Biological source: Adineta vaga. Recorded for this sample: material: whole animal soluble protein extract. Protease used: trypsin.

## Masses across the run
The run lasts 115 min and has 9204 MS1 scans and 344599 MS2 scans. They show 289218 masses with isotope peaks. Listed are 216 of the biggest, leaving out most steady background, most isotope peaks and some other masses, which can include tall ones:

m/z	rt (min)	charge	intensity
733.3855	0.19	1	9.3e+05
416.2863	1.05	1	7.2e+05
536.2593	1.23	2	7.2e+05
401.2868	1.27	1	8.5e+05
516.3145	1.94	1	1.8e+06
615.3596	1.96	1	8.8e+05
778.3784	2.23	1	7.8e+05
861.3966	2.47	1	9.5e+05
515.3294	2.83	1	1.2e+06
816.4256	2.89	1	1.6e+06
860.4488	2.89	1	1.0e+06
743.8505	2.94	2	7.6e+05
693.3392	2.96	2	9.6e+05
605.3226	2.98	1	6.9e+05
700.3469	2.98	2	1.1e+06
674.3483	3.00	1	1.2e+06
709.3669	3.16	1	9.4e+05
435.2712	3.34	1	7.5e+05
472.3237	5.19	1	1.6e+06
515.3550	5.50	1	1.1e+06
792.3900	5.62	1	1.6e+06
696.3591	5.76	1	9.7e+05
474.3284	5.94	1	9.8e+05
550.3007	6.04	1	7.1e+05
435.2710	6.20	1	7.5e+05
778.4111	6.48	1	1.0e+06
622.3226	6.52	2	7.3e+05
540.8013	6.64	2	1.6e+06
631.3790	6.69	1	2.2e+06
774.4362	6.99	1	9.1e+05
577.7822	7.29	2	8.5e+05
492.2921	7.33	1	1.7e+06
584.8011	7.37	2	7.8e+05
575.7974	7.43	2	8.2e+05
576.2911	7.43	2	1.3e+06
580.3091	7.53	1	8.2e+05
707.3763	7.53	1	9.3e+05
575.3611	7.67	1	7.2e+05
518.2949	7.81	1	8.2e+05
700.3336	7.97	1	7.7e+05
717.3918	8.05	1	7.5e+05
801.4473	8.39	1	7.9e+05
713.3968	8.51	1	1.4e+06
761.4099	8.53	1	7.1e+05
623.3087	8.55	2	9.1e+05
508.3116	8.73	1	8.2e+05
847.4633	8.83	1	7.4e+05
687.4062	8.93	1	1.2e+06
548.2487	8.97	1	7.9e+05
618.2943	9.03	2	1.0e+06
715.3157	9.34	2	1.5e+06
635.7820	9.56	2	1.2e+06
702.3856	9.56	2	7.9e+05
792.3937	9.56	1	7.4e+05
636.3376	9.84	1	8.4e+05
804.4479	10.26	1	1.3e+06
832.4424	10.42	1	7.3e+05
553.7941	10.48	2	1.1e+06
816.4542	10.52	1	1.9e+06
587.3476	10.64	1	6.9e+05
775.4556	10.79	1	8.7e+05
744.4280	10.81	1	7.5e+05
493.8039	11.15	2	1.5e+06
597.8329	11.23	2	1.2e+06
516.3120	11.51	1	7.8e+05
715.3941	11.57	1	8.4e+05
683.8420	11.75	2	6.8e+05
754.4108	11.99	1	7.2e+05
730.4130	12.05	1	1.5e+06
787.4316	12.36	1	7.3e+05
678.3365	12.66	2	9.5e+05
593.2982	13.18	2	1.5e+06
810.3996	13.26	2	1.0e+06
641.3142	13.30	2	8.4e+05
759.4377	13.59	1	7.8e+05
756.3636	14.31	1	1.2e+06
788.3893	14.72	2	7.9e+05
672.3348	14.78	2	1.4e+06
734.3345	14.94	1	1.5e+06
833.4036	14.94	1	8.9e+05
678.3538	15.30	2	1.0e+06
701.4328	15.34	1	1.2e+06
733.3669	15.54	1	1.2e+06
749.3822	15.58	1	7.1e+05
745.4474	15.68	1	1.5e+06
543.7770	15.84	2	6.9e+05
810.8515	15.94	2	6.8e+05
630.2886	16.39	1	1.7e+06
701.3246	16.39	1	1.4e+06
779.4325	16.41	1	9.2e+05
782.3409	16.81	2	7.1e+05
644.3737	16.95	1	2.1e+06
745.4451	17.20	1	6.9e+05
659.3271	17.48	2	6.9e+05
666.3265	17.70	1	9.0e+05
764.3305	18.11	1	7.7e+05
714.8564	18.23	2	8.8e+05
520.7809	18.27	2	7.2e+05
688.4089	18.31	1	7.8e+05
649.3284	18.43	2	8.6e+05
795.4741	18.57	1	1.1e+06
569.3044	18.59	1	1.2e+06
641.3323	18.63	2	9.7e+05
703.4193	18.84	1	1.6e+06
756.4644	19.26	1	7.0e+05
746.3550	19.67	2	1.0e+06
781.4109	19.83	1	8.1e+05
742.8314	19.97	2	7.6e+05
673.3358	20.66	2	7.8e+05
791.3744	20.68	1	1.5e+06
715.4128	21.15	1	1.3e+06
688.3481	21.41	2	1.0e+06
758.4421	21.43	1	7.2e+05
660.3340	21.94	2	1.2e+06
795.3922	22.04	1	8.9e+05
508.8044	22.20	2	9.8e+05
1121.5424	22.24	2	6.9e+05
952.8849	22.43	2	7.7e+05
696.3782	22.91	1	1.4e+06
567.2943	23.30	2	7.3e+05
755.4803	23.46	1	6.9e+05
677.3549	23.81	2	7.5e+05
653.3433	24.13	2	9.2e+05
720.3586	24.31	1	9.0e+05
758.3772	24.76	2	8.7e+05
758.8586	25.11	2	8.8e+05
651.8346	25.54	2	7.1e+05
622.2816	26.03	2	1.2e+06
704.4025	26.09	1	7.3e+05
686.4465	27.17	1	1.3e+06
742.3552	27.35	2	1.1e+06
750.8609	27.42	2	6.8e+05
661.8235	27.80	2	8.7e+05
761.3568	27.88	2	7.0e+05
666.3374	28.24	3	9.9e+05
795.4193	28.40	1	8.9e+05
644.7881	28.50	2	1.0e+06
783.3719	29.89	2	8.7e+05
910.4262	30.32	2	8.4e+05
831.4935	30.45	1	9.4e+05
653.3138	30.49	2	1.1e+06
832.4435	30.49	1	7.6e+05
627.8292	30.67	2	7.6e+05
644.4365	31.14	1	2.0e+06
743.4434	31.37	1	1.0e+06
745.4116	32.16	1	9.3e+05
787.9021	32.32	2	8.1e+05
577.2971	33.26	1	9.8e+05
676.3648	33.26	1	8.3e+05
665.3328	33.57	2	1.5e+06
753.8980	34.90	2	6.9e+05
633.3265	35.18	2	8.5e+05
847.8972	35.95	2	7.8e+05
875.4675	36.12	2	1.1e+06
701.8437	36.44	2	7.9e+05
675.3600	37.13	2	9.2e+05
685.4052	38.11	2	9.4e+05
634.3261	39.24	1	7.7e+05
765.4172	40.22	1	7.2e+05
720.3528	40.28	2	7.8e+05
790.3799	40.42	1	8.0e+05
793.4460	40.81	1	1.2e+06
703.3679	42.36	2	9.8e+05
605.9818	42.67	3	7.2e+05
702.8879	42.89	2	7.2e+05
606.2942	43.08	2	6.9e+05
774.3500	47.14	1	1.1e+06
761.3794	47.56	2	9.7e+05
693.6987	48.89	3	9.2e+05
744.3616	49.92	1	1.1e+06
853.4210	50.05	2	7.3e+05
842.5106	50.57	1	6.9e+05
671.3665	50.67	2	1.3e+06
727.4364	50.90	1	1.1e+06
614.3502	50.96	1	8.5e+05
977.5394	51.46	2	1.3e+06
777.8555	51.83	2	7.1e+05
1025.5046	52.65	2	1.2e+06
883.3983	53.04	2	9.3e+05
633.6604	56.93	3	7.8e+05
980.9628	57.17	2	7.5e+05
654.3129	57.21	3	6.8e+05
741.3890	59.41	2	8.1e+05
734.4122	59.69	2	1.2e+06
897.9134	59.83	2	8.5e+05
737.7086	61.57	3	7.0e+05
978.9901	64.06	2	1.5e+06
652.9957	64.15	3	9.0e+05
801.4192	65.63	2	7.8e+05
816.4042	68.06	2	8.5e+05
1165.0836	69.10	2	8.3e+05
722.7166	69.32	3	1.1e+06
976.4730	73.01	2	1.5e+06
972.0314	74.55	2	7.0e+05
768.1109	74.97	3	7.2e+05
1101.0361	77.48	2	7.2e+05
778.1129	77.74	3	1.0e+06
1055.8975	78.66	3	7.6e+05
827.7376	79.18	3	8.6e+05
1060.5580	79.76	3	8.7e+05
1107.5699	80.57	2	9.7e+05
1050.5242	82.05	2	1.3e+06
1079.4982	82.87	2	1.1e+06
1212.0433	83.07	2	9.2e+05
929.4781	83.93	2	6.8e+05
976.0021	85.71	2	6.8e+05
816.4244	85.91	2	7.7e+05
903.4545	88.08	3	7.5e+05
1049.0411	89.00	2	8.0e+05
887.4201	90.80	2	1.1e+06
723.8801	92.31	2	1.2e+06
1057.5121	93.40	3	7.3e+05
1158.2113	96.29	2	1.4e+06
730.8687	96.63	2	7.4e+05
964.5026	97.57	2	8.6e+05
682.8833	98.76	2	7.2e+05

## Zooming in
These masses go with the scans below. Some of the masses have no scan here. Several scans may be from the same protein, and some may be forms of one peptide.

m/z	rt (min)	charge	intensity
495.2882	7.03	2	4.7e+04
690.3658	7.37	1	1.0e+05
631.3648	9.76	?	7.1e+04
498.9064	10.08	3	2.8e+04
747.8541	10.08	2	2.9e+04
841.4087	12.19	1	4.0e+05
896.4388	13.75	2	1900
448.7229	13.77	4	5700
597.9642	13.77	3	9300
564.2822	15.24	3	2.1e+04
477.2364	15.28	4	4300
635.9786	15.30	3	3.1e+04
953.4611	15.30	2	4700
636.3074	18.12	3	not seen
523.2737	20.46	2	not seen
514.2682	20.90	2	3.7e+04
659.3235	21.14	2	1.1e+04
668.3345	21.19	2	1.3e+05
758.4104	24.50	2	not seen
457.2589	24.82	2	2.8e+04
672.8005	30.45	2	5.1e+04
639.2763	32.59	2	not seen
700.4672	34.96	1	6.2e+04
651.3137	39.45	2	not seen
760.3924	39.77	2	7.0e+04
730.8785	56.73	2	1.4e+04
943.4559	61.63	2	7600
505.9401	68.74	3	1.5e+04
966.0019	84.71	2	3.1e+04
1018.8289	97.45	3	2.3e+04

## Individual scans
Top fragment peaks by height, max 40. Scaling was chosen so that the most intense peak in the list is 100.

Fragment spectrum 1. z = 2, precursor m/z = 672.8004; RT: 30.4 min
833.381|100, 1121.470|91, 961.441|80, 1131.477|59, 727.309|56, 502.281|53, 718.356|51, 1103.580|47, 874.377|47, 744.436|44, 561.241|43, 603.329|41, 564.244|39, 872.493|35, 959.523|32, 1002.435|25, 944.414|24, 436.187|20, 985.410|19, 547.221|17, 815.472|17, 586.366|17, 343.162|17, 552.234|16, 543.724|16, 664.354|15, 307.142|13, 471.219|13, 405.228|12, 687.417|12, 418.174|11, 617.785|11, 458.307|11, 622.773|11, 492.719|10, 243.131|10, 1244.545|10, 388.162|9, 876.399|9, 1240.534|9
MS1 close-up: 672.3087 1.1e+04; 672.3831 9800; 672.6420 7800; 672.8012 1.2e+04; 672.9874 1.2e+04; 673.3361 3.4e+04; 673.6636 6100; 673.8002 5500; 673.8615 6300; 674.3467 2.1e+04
Ions assigned: y8+ 1131.477, y5+ 727.309, y6+ 874.377, y4+ 564.244, y7+ 1002.435, y3+ 436.187, y7-NH3+ 985.410, y4-NH3+ 547.221, b3+ 343.162, y2+ 307.142, b4+ 471.219, y3-H2O+ 418.174, y7-H2O++ 492.719
Suggested sequence: NVEQFYQEC(cam)K (prob. 99%)
Probable second peptide in the scan: IEGSSGAGTQGLLR (2+, m/z 673.36): y4+ 458.307, y5+ 586.366, y6+ 687.417, y7+ 744.436, y8+ 815.472, y9+ 872.493, y10+ 959.523, y12+ 1103.580

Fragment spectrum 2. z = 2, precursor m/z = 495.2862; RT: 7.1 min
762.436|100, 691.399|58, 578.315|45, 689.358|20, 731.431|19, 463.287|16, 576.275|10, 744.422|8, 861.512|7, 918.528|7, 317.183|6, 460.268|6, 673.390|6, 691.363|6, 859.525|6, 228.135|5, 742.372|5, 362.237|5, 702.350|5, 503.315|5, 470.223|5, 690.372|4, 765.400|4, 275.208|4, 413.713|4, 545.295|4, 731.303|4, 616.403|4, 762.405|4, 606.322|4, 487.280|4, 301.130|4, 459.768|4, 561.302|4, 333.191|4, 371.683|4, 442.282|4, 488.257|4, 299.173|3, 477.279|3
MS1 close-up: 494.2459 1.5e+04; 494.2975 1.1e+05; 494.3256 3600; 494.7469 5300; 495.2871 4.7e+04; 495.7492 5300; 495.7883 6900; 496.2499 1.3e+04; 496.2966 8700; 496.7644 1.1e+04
Ions assigned: y7+ 762.436, y6+ 691.399, y5+ 578.315, y4+ 463.287, y7-H2O+ 744.422, y8+ 861.512, y9+ 918.528, internal TSK 317.183, y6-H2O+ 673.390, b3+ 228.135, y3+ 362.237, y2+ 275.208, y9++ 459.768, b4+ 299.173
Suggested sequence: AGVAIDTSKK (prob. 99%)

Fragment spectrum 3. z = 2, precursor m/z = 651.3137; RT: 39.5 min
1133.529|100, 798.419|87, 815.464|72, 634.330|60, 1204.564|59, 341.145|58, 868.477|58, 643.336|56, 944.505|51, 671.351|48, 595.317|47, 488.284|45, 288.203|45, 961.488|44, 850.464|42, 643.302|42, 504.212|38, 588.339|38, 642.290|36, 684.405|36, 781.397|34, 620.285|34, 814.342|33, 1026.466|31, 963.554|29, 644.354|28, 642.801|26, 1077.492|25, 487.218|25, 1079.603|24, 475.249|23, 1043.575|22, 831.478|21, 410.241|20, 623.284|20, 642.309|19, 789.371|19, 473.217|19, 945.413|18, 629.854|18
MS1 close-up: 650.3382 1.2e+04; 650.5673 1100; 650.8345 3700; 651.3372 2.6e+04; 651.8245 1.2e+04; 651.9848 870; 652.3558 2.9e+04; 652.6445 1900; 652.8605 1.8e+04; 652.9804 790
Ions assigned: y9+ 1133.529, y6+ 798.419, y5-NH3+ 634.330, y10+ 1204.564, b4+ 341.145, y4+ 488.284, y7+ 961.488, b5+ 504.212, y6-NH3+ 781.397, b7+ 814.342, p-NH3++ 642.801, p-H2O++ 642.309
Suggested sequence: PAGDYFYNQVK (prob. 99%)

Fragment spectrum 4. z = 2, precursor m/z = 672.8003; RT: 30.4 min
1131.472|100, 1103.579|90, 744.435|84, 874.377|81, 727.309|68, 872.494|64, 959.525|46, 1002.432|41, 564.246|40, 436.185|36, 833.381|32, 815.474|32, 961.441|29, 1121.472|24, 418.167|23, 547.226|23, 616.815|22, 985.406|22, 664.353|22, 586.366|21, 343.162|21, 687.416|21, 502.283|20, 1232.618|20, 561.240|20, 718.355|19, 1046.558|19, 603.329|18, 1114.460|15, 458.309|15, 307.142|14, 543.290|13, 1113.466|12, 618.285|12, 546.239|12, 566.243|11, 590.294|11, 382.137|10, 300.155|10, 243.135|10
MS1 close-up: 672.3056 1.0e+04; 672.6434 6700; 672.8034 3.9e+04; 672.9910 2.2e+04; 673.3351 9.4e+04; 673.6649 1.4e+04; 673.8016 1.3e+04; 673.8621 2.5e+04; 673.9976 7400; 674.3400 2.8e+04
Same precursor as scan 1 and at about the same time. Recurring here: scan 1's b3+, y2+, y3+, y4+, y5+, y6+, y7+ and y8+.
Ions assigned: y8+ 1131.472, y6+ 874.377, y5+ 727.309, y7+ 1002.432, y4+ 564.246, y3+ 436.185, y4-NH3+ 547.226, y7-NH3+ 985.406, b3+ 343.162, y8-NH3+ 1114.460, y2+ 307.142, y8-H2O+ 1113.466, b5+ 618.285, y4-H2O+ 546.239, y8++ 566.243, a5+ 590.294
Suggested sequence: NVEQFYQEC(cam)K (prob. 99%)
Probable second peptide in the scan: IEGSSGAGTQGLLR (2+, m/z 673.36): b2+ 243.135, b3+ 300.155, y4+ 458.309, y5+ 586.366, y6+ 687.416, y7+ 744.435, y8+ 815.474, y9+ 872.494, y10+ 959.525, y11+ 1046.558, y12+ 1103.579, y13+ 1232.618

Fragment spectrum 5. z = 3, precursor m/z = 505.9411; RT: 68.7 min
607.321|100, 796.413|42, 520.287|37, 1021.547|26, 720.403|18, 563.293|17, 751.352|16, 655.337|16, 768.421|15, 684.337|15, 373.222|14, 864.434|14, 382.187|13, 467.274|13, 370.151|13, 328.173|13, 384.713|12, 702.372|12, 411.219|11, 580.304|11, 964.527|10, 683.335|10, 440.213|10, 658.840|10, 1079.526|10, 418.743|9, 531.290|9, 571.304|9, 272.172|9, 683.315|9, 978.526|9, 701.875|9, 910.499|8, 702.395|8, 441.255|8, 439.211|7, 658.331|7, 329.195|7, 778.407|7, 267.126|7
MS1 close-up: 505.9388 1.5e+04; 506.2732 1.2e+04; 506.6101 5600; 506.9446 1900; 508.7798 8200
Ions assigned: y5+ 607.321, b7+ 796.413, y4+ 520.287, y9+ 1021.547, y6+ 720.403, b10-H2O++ 563.293, a7+ 768.421, y3+ 373.222, y8+ 964.527, y2+ 272.172, b9-H2O+ 978.526, y6-H2O+ 702.395, internal HGPF 439.211, b7-H2O+ 778.407
Suggested sequence: FPLHGPFLSFTPR (prob. 99%)

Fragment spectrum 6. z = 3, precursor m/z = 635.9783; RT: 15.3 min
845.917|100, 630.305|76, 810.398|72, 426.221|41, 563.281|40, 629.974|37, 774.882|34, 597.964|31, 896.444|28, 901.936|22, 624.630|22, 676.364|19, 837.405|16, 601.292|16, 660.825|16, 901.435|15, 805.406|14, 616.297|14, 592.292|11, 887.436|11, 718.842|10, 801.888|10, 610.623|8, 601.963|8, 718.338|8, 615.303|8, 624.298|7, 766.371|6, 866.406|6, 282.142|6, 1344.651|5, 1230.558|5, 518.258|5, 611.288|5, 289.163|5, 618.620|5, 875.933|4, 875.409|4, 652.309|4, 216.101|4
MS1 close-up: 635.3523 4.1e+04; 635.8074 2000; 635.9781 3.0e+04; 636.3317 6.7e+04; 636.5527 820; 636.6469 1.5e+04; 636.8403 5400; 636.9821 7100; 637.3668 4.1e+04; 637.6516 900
Ions assigned: y14++ 845.917, p-NH3+++ 630.305, y13++ 810.398, y3+ 426.221, y4+ 563.281, p-H2O+++ 629.974, y12++ 774.882, y15+++ 597.964, y15++ 896.444, y5+ 676.364, y14-NH3++ 837.405, y10++ 660.825, y6+ 805.406, y15-H2O++ 887.436, y11++ M+1 718.842, y13-NH3++ 801.888, y11++ 718.338, y12-NH3++ 766.371, b15++ 866.406, y4++ 282.142, b11+ 1230.558, y8++ 518.258, y2+ 289.163, y10-NH3++ 652.309, b2+ 216.101
Suggested sequence: NTAALDRETEELHHNR (prob. 99%)

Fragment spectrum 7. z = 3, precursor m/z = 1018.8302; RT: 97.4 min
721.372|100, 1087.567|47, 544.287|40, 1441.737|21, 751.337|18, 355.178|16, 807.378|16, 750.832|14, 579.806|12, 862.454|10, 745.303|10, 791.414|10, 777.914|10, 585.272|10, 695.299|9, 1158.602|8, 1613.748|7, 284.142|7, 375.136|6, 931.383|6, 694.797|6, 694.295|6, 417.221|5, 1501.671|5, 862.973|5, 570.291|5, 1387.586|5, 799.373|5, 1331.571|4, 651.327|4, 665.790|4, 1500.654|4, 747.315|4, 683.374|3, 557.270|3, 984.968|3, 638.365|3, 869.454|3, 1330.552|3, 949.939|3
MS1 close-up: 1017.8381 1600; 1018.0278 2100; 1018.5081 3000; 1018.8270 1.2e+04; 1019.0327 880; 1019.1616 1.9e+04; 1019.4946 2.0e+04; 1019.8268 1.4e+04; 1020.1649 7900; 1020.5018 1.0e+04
Ions assigned: none
Suggested sequence: unassigned

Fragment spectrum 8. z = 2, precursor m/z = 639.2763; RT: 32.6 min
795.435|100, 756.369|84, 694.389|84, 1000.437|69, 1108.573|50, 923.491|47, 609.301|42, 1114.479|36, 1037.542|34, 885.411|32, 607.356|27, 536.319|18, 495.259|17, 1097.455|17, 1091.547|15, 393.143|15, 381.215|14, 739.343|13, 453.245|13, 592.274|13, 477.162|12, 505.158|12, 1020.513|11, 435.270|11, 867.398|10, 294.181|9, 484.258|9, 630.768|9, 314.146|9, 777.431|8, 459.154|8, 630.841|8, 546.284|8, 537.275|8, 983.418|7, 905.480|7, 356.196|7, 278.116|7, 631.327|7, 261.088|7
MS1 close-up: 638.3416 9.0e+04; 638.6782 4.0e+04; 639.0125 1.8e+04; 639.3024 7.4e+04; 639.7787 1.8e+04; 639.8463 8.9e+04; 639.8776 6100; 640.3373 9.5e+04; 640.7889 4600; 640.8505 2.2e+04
Ions assigned: y6+ 756.369, y8+ 1000.437, y5+ 609.301, y9+ 1114.479, y7+ 885.411, y4+ 495.259, y9-NH3+ 1097.455, b3+ 393.143, y3+ 381.215, y6-NH3+ 739.343, y5-NH3+ 592.274, b4-NH3+ 505.158, y7-H2O+ 867.398, y2+ 294.181, p-NH3++ 630.768, y8-NH3+ 983.418, b2+ 278.116, b2-NH3+ 261.088
Suggested sequence: YNDEFNNSFK (prob. 99%)

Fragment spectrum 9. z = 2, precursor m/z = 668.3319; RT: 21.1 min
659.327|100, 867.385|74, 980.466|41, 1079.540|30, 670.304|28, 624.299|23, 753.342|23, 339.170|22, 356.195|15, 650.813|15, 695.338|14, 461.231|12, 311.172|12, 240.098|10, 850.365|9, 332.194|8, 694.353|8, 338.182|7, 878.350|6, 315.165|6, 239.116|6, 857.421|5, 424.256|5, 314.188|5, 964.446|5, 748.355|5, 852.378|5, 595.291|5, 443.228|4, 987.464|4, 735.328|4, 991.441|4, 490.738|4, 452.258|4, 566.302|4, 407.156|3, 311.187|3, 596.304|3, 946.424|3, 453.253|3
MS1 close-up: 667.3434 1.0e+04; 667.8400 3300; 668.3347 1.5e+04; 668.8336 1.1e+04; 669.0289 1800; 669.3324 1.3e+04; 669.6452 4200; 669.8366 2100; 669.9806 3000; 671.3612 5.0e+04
Ions assigned: p-H2O++ 659.327, y7+ 867.385, y8+ 980.466, y9+ 1079.540, y5+ 624.299, y6+ 753.342, b3-NH3+ 339.170, b3+ 356.195, b6-NH3+ 695.338, y4+ 461.231, b2-NH3+ 240.098, y7-NH3+ 850.365, y3+ 332.194, b6-H2O+ 694.353, b3-H2O+ 338.182, y3-NH3+ 315.165, b2-H2O+ 239.116, b7-H2O+ 857.421, y10-H2O++ 595.291, y4-H2O+ 443.228, y6-H2O+ 735.328, y8++ 490.738, internal NEY 407.156
Suggested sequence: QQVINEYEQGK (prob. 99%)

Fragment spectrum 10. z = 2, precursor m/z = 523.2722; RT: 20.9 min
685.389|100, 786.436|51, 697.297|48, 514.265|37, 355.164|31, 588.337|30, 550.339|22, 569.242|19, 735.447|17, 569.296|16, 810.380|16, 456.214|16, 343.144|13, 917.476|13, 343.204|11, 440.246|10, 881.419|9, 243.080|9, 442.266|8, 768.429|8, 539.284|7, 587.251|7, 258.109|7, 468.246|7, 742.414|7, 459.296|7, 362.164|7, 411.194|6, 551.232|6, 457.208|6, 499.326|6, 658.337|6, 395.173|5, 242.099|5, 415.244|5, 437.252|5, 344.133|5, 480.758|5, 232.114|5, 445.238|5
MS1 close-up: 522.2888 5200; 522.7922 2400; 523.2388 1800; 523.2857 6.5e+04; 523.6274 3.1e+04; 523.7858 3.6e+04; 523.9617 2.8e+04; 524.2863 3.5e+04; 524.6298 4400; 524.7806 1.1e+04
Ions assigned: y6+ 685.389, y7+ 786.436, b6-H2O+ 697.297, p-H2O++ 514.265, internal PEQ 355.164, y5+ 588.337, b5-H2O+ 569.242, b7-H2O+ 810.380, b3-H2O+ 343.144, y8+ 917.476, b8-H2O+ 881.419, b2-NH3+ 243.080, y4-NH3+ 442.266, y7-H2O+ 768.429, internal PEQIA 539.284, b5+ 587.251, internal EQ 258.109, internal PEQI 468.246, y4+ 459.296, b2-H2O+ 242.099, b3-NH3+ 344.133, a2+ 232.114
Suggested sequence: QMTPEQIAK (prob. 99%)

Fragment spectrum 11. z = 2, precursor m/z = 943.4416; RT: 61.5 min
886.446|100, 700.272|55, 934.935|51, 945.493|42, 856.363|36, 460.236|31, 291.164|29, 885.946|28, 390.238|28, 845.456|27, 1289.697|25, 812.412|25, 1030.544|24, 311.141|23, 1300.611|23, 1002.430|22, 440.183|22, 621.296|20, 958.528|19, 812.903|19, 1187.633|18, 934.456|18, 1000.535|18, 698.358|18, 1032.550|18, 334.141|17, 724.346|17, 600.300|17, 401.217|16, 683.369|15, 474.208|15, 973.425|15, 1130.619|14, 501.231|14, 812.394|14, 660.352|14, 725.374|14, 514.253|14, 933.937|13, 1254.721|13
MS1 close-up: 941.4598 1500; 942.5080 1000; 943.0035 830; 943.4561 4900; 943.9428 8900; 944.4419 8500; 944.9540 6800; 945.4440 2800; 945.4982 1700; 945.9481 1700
Ions assigned: b6+ 700.272, p-NH3++ 934.935, b8+ 856.363, y4+ 460.236, y16++ 885.946, y9+ 1030.544, b3+ 334.141
Suggested sequence: DFANDHGVNIETIGMPR (prob. 90%)

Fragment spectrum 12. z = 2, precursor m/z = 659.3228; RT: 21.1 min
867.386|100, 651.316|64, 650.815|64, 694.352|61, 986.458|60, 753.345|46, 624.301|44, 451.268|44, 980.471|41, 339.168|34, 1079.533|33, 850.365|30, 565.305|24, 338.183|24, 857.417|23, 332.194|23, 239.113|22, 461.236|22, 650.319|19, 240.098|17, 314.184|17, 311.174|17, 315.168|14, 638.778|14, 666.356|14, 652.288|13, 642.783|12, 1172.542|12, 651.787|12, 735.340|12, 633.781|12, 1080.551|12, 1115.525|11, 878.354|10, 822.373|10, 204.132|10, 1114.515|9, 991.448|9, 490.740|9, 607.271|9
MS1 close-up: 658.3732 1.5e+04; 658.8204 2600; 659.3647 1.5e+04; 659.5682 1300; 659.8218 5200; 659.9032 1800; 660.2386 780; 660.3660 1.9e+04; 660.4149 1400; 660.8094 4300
Ions assigned: none
Suggested sequence: no reliable match

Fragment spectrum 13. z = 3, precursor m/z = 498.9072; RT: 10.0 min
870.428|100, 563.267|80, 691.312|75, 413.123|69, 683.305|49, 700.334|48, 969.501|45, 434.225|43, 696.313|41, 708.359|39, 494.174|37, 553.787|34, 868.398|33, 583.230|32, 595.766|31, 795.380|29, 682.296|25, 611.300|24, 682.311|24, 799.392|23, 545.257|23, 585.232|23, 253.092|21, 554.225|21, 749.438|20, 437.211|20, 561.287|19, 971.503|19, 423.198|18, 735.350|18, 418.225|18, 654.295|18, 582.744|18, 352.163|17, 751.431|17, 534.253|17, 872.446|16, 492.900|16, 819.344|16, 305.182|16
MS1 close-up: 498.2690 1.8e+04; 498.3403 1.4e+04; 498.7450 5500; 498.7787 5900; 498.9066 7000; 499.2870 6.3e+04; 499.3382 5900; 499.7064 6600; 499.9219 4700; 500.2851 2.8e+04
Ions assigned: y8+ 870.428, y5+ 563.267, y12++ 691.312, internal C(cam)DH 413.123, y6-NH3+ 683.305, y6+ 700.334, y9+ 969.501, y4+ 434.225, b6+ 696.313, y10++ 553.787, b10++ 595.766, b7+ 795.380, y11++ 611.300, y6-H2O+ 682.311, y7+ 799.392, y5-H2O+ 545.257, internal DH 253.092, internal AVHE 437.211, internal DHVA 423.198, internal DHV 352.163, p-H2O+++ 492.900, y3+ 305.182
Suggested sequence: IC(cam)DHVAVHEESAK (prob. 99%)

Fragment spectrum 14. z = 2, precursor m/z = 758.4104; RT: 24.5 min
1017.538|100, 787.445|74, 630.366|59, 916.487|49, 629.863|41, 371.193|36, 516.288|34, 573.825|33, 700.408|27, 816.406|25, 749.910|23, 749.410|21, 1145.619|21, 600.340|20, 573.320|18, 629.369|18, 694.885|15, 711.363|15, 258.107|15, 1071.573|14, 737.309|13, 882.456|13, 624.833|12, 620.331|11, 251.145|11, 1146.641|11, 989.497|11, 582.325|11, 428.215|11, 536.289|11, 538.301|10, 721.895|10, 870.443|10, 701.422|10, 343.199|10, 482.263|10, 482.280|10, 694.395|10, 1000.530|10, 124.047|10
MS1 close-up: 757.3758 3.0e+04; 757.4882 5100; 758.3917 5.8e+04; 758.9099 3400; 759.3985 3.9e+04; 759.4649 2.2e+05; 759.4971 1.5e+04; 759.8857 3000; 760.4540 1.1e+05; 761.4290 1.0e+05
Ions assigned: y10+ 1017.538, y8+ 787.445, y12++ M+1 630.366, y9+ 916.487, y12++ 629.863, b4+ 371.193, y5+ 516.288, y7+ 700.408, b8+ 816.406, p-NH3++ 749.910, p-H2O++ 749.410, y11+ 1145.619, b6+ 600.340, y11++ 573.320, y6+ 629.369, b7-H2O+ 711.363, b3+ 258.107, b11+ 1071.573, b6-H2O+ 582.325, b11++ 536.289, a4+ 343.199, b5-NH3+ 482.263, b10+ 1000.530
Suggested sequence: AGELKTESAIAAAQR (prob. 99%)

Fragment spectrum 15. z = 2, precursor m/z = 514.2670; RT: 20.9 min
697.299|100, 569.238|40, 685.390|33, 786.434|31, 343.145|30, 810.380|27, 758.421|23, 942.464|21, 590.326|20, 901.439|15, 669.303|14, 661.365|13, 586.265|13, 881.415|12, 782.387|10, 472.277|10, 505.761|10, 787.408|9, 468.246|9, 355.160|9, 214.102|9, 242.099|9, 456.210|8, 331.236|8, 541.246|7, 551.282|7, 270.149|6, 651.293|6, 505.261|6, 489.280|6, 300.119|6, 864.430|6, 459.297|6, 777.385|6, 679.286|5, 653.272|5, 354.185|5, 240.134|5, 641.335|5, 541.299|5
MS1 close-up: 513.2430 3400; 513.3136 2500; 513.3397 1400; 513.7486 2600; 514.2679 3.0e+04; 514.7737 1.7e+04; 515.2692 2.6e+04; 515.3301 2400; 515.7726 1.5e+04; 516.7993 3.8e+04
Ions assigned: none
Suggested sequence: no confident match

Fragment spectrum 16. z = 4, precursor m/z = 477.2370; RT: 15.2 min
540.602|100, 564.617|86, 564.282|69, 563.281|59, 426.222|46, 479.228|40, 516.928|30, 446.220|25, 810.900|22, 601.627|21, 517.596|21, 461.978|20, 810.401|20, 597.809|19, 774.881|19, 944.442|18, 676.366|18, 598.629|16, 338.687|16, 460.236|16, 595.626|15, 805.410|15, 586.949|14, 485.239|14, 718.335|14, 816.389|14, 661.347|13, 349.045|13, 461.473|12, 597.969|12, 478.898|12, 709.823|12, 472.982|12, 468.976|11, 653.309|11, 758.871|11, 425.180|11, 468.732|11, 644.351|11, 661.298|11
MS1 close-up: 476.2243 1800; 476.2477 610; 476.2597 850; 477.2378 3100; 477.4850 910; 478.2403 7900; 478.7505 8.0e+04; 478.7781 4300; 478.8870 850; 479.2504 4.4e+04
Same neutral mass as scan 6, at another charge and at about the same time. The peaks in common include that scan's y3+, y4+, y5+, y6+, y11++, y12++, y13++ and y15+++.
Ions assigned: y13+++ 540.602, y14+++ M+1 564.617, y14+++ 564.282, y4+ 563.281, y3+ 426.222, y11+++ 479.228, y12+++ 516.928, y13++ M+1 810.900, y13++ 810.401, y12++ 774.881, y5+ 676.366, y5++ 338.687, y6+ 805.410, y11++ 718.335, y15+++ 597.969, y11-NH3++ 709.823, p-NH3++++ 472.982
Suggested sequence: NTAALDRETEELHHNR (prob. 99%)

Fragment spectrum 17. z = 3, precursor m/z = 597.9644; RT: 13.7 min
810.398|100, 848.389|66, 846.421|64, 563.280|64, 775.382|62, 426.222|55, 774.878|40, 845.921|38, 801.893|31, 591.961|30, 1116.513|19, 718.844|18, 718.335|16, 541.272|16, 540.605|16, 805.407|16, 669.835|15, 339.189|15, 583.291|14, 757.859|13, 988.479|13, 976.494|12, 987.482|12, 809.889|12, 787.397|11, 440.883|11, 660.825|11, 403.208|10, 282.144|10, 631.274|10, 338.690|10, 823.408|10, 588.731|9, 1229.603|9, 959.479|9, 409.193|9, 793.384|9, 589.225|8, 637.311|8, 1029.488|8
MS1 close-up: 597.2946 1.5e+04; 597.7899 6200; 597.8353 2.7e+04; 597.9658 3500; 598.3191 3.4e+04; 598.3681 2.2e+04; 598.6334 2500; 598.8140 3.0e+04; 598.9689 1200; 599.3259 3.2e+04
Against scan 6, the neutral mass is about 114.04 Da lighter. Recurring here: that scan's y4+, y4++, y6+, y10++, y11++, y12++, y13++ and y14++. Shifted by that mass: scan 6's b11+ to 1116.513 (b10+ here).
Ions assigned: y13++ 810.398, y14++ M+1 846.421, y4+ 563.280, y12++ M+1 775.382, y3+ 426.222, y12++ 774.878, y14++ 845.921, y13-NH3++ 801.893, p-H2O+++ 591.961, b10+ 1116.513, y11++ 718.335, y13+++ 540.605, y6+ 805.407, b9+ M+1 988.479, b9+ 987.482, y6-H2O+ 787.397, y10++ 660.825, y6++ 403.208, y4++ 282.144, y5++ 338.690, b11+ 1229.603, a9+ 959.479, y3-NH3+ 409.193
Suggested sequence: TAALDRETEELHHNR (prob. 99%)

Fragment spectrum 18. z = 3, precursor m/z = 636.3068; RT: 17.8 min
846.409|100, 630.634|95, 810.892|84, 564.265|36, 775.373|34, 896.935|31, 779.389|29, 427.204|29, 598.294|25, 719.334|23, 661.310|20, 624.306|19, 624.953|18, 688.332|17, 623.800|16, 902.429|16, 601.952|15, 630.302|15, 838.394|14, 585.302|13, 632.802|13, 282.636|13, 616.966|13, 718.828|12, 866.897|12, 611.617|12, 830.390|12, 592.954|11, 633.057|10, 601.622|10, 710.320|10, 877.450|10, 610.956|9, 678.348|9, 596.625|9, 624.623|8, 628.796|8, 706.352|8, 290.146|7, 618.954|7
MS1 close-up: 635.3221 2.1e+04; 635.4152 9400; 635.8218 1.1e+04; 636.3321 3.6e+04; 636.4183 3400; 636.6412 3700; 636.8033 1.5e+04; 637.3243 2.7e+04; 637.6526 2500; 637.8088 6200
Against scan 16, this peptide measures about 0.98 Da heavier. Shifted by that mass, divided by the ion's charge: that scan's y3+ to 427.204, y4+ to 564.265, y11++ to 718.828, y12++ to 775.373, y13++ to 810.892.
Ions assigned: y14++ 846.409, p-NH3+++ 630.634, y13++ 810.892, y4+ 564.265, y12++ 775.373, y15++ 896.935, y3+ 427.204, y15+++ 598.294, y10++ 661.310, p-H2O+++ 630.302, y4++ 282.636, y11++ 718.828, b15++ 866.897, y11-NH3++ 710.320, y2+ 290.146
Suggested sequence: NTAALDRETEELHHN(deam)R (prob. 99%)

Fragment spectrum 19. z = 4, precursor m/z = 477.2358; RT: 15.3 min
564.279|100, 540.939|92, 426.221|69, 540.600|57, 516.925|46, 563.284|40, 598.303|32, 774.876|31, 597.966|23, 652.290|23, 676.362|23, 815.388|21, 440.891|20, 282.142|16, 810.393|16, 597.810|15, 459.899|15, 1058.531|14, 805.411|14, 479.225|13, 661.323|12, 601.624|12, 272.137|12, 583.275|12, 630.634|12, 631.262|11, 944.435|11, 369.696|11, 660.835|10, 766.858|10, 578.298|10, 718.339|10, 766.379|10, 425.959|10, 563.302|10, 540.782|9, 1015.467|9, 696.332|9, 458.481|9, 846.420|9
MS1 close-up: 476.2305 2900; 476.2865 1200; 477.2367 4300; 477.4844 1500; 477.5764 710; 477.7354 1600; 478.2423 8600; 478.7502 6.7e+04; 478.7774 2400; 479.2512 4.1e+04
Same neutral mass as scan 6, in a different charge state and at about the same time. Recurring here: scan 6's y4++, y5+, y6+, y10++, y11++, y12++, y13++ and y15+++.
Ions assigned: y14+++ 564.279, y13+++ M+1 540.939, y3+ 426.221, y13+++ 540.600, y12+++ 516.925, y4+ 563.284, y15+++ M+1 598.303, y12++ 774.876, y15+++ 597.966, y5+ 676.362, y10+++ 440.891, y4++ 282.142, y13++ 810.393, y6+ 805.411, y11+++ 479.225, y2-NH3+ 272.137, y10++ 660.835, y11++ 718.339, y12-NH3++ 766.379
Suggested sequence: NTAALDRETEELHHNR (prob. 99%)

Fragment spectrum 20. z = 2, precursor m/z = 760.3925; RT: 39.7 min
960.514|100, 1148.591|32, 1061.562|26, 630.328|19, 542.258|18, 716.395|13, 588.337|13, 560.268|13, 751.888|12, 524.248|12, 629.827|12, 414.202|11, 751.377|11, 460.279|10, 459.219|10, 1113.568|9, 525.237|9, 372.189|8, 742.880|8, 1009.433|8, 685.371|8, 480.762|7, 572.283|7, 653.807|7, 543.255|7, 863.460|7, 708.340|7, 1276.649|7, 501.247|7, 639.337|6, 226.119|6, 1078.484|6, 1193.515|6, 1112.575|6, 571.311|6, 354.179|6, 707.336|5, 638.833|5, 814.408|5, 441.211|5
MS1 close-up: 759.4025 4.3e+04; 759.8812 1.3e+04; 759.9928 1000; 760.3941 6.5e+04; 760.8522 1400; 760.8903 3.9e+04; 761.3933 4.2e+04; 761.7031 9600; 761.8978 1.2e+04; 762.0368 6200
Ions assigned: y8+ 960.514, y10+ 1148.591, y9+ 1061.562, y11-NH3++ 630.328, b6-H2O+ 542.258, y6+ 716.395, y5+ 588.337, b6+ 560.268, p-NH3++ 751.888, y11-H2O++ 629.827, internal QSTP 414.202, p-H2O++ 751.377, y4+ 460.279, b5+ 459.219, b4+ 372.189, internal PFQQAI 685.371, y8++ 480.762, internal PFQQA 572.283, y7+ 863.460, y11+ 1276.649, internal PFQQ 501.247, y11++ M+1 639.337, b3-H2O+ 226.119, y5-NH3+ 571.311, b4-H2O+ 354.179, y11++ 638.833, b5-H2O+ 441.211
Suggested sequence: GSVQSTPFQQAIEK (prob. 99%)

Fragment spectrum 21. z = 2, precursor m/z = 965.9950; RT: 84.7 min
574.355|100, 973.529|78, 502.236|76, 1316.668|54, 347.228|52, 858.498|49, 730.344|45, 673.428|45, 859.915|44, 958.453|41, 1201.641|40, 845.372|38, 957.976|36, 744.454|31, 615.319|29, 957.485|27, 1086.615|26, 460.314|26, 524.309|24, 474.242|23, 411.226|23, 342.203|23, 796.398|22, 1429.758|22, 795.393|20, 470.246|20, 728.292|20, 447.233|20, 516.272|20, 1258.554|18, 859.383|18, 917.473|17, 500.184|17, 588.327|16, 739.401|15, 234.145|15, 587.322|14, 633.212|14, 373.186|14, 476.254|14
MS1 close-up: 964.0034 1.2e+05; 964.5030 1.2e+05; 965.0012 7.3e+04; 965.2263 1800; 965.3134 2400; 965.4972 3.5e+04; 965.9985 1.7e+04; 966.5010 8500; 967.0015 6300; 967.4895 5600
Ions assigned: y5+ 574.355, y9+ 973.529, b4+ 502.236, y12+ 1316.668, y3+ 347.228, y8+ 858.498, b6+ 730.344, y6+ 673.428, y15++ 859.915, b8+ 958.453, y11+ 1201.641, b7+ 845.372, y7+ 744.454, b5+ 615.319, p-NH3++ 957.485, y10+ 1086.615, y4+ 460.314, b3+ 342.203, y13+ 1429.758, y14++ 795.393, b11+ 1258.554, y2+ 234.145, a5+ 587.322
Suggested sequence: VLEC(cam)IDDLDNAVNLISK (prob. 99%)

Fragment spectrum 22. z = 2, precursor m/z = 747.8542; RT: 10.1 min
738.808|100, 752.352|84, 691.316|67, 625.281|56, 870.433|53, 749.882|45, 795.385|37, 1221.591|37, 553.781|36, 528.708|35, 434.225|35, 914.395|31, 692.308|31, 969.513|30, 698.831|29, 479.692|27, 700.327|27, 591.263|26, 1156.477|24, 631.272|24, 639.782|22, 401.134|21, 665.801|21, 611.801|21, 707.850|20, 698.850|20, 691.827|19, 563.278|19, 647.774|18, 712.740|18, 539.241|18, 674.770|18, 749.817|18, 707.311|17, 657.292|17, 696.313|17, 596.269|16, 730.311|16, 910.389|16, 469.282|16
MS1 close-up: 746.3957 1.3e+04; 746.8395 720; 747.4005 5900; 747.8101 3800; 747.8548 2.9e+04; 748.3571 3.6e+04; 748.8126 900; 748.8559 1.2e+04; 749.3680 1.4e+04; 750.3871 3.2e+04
Same neutral mass as scan 13, in a different charge state and at about the same time. The peaks in common include that scan's b7+, y4+, y5+, y6+, y8+, y9+, y10++ and y12++.
Ions assigned: y12++ 691.316, b5+ 625.281, y8+ 870.433, b7+ 795.385, y11+ 1221.591, y10++ 553.781, y4+ 434.225, y9+ 969.513, y6+ 700.327, b12-H2O++ 665.801, y5+ 563.278, b6+ 696.313
Suggested sequence: IC(cam)DHVAVHEESAK (prob. 99%)

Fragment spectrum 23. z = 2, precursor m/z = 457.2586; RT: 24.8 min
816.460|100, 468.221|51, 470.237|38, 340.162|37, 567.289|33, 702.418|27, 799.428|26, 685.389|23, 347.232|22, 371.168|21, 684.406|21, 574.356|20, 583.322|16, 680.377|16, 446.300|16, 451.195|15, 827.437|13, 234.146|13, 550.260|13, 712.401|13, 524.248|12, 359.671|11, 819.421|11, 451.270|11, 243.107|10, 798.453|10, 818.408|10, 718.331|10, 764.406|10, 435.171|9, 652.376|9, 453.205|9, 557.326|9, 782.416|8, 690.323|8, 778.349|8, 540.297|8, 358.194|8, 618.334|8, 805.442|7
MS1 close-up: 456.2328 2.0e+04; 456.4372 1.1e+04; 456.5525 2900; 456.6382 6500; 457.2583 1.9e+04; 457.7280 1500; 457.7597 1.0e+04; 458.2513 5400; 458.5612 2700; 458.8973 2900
Ions assigned: y7+ 816.460, b4+ 468.221, internal NQQV 470.237, b3+ 340.162, b5+ 567.289, y6+ 702.418, y7-NH3+ 799.428, y6-NH3+ 685.389, y3+ 347.232, internal NQQ 371.168, y6-H2O+ 684.406, y5+ 574.356, b6+ 680.377, y4+ 446.300, b4-NH3+ 451.195, y2+ 234.146, b5-NH3+ 550.260, internal NQ 243.107, y7-H2O+ 798.453, a6+ 652.376, y5-NH3+ 557.326
Suggested sequence: PNQQVLSK (prob. 99%)

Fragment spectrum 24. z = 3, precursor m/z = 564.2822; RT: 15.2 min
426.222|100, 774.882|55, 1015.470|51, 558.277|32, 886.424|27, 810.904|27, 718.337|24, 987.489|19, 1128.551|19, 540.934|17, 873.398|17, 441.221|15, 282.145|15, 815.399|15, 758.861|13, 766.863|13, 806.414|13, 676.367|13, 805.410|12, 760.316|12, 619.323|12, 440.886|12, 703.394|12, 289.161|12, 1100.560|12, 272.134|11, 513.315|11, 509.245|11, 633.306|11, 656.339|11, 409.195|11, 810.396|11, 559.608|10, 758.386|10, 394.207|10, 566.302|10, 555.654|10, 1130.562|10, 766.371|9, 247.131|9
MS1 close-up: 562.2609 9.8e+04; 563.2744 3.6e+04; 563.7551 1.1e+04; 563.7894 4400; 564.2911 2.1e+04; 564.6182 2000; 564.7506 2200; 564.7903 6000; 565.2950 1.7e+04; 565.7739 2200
Against scan 17, the neutral mass is about 101.05 Da lighter. The peaks in common include scan 17's y3+, y4++, y6+, y11++, y12++ and y13++. Shifted by that mass: that scan's b9+ to 886.424 (b8+ here), b10+ to 1015.470 (b9+ here), b11+ to 1128.551 (b10+ here).
Ions assigned: y3+ 426.222, y12++ 774.882, b9+ 1015.470, p-H2O+++ 558.277, b8+ 886.424, y11++ 718.337, b10+ 1128.551, y4++ 282.145, b13++ 758.861, y5+ 676.367, y6+ 805.410, y2+ 289.161, a10+ 1100.560, y2-NH3+ 272.134, y8-H2O++ 509.245, b11++ 633.306, b6+ 656.339, y3-NH3+ 409.195, y13++ 810.396, y6-H2O++ 394.207, y12-NH3++ 766.371
Suggested sequence: AALDRETEELHHNR (prob. 99%)

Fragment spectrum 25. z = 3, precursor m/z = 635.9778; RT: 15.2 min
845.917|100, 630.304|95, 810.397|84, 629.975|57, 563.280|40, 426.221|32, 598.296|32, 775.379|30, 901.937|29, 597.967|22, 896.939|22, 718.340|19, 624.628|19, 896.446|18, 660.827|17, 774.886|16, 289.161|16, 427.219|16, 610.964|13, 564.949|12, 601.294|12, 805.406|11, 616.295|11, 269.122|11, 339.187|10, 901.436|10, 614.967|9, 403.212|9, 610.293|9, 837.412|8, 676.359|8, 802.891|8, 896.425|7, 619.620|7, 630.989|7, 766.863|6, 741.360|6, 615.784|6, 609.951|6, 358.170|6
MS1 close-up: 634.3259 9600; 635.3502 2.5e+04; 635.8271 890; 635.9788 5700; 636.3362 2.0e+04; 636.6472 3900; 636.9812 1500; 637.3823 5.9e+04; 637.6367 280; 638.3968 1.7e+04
The same precursor as scan 6 and at about the same time. Recurring here: that scan's y6+, y10++, y11++, y12++, y13++, y14++, y15++ and y15+++.
Ions assigned: y14++ 845.917, p-NH3+++ 630.304, y13++ 810.397, p-H2O+++ 629.975, y4+ 563.280, y3+ 426.221, y15+++ M+1 598.296, y15+++ 597.967, y11++ 718.340, y15++ 896.446, y10++ 660.827, y12++ 774.886, y2+ 289.161, b8-H2O++ 427.219, y6+ 805.406, b3-H2O+ 269.122, y6++ 403.212, y14-NH3++ 837.412, y5+ 676.359, b11++ 615.784, b4+ 358.170
Suggested sequence: NTAALDRETEELHHNR (prob. 99%)

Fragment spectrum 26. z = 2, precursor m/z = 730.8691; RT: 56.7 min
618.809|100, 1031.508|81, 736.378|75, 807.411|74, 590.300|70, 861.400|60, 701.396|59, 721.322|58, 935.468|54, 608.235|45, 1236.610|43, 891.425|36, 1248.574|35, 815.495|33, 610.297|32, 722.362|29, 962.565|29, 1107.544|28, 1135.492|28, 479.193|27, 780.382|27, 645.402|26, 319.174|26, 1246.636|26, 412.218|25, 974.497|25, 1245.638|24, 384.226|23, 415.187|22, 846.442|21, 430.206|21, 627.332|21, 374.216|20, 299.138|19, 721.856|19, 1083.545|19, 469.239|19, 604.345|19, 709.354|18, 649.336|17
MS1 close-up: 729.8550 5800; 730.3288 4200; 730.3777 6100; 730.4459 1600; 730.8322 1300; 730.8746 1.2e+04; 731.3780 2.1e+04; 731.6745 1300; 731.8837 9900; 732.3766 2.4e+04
Ions assigned: y9+ 1031.508, y7+ 861.400, p-NH3++ 722.362, y11+ M+1 1246.636, b4-H2O+ 412.218, y8+ 974.497, y11+ 1245.638, b3-H2O+ 299.138, p-H2O++ 721.856, b5-H2O+ 469.239
Suggested sequence: SQTIGLMPEIEDK (prob. 90%)

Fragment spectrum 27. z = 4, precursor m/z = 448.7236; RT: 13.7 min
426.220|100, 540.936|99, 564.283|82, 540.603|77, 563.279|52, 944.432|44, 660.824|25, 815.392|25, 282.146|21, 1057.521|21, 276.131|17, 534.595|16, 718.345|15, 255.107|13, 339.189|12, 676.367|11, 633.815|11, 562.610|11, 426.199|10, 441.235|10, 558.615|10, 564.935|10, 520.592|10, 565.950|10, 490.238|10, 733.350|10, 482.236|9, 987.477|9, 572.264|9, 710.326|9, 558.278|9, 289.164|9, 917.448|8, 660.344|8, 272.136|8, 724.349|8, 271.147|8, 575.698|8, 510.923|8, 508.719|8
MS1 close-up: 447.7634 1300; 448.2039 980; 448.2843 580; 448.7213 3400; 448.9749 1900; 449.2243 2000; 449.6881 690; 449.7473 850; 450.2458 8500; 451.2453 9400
Same neutral mass as scan 17, in a different charge state and at about the same time. Shared peaks include that scan's b9+, y3+, y4+, y4++, y10++, y11++ and y13+++.
Ions assigned: y3+ 426.220, y13+++ M+1 540.936, y14+++ 564.283, y13+++ 540.603, y4+ 563.279, y10++ 660.824, y4++ 282.146, y11++ 718.345, y5+ 676.367, b9+ 987.477, y2+ 289.164, y2-NH3+ 272.136
Suggested sequence: TAALDRETEELHHNR (prob. 99%)

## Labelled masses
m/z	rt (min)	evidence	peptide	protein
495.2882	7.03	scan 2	AGVAIDTSKK	HTH cro/C1-type domain-containing protein (A0A813S8L6)
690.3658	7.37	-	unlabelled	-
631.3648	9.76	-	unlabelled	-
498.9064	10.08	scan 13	IC(cam)DHVAVHEESAK	Acetohydroxy-acid reductoisomerase (A0A814BP59)
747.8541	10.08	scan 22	IC(cam)DHVAVHEESAK	Acetohydroxy-acid reductoisomerase (A0A814BP59)
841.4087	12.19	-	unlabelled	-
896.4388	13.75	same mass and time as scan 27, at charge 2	TAALDRETEELHHNR	HTH cro/C1-type domain-containing protein (A0A813S8L6)
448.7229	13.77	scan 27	TAALDRETEELHHNR	HTH cro/C1-type domain-containing protein (A0A813S8L6)
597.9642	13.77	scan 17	TAALDRETEELHHNR	HTH cro/C1-type domain-containing protein (A0A813S8L6)
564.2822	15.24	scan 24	AALDRETEELHHNR	HTH cro/C1-type domain-containing protein (A0A813S8L6)
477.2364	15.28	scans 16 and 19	NTAALDRETEELHHNR	HTH cro/C1-type domain-containing protein (A0A813S8L6)
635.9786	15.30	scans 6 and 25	NTAALDRETEELHHNR	HTH cro/C1-type domain-containing protein (A0A813S8L6)
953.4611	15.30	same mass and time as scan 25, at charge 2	NTAALDRETEELHHNR	HTH cro/C1-type domain-containing protein (A0A813S8L6)
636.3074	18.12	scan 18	NTAALDRETEELHHN(deam)R	HTH cro/C1-type domain-containing protein (A0A813S8L6)
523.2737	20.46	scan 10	QMTPEQIAK	Acetohydroxy-acid reductoisomerase (A0A814BP59)
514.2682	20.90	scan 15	unlabelled	-
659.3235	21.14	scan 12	unlabelled	-
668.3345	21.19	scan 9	QQVINEYEQGK	a variant or close relative of HTH cro/C1-type domain-containing protein (A0A813S8L6)
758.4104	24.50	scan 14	AGELKTESAIAAAQR	HTH cro/C1-type domain-containing protein (A0A813S8L6)
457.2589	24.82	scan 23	PNQQVLSK	HTH cro/C1-type domain-containing protein (A0A813S8L6)
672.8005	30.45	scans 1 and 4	NVEQFYQEC(cam)K	Acetohydroxy-acid reductoisomerase (A0A814BP59)
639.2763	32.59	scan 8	YNDEFNNSFK	Acetohydroxy-acid reductoisomerase (A0A814BP59)
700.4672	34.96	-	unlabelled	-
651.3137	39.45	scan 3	PAGDYFYNQVK	Aminoglycoside phosphotransferase domain-containing protein (A0A815PS00)
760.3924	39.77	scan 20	GSVQSTPFQQAIEK	Acetohydroxy-acid reductoisomerase (A0A814BP59)
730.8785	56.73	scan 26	SQTIGLMPEIEDK	Golgi apparatus protein 1 (A0A815PSU2)
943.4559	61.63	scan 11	DFANDHGVNIETIGMPR	Aminoglycoside phosphotransferase domain-containing protein (A0A815PS00)
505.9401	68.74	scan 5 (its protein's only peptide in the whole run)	FPLHGPFLSFTPR	Uncharacterized protein (A0A815EHY1) (rests on one peptide)
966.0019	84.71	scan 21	VLEC(cam)IDDLDNAVNLISK	Golgi apparatus protein 1 (A0A815PSU2)
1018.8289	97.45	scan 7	unlabelled	-

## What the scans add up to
- Scans 1, 4, 8, 10, 13, 20 and 22: 5 peptides of Acetohydroxy-acid reductoisomerase (EDS130_LOCUS11220, A0A814BP59, Adineta ricciae). These scans cover residues 7-20, 37-49, 139-148, 212-220 and 288-297 of its 820 residues.
- Scans 2, 6, 9, 14, 16, 17, 18, 19, 23, 24, 25 and 27: 7 peptides of HTH cro/C1-type domain-containing protein (EDS130_LOCUS4582, A0A813S8L6, Adineta ricciae) or of its close relatives.
- Scans 3 and 11: 2 peptides of Aminoglycoside phosphotransferase domain-containing protein (OKA104_LOCUS25963, A0A815PS00, Adineta steineri). These scans cover residues 368-395 of its 396 residues.
- Scans 21 and 26: 2 peptides of Golgi apparatus protein 1 (XAT740_LOCUS36980, A0A815PSU2, Adineta ricciae). These scans cover residues 71-87 and 558-570 of its 1120 residues.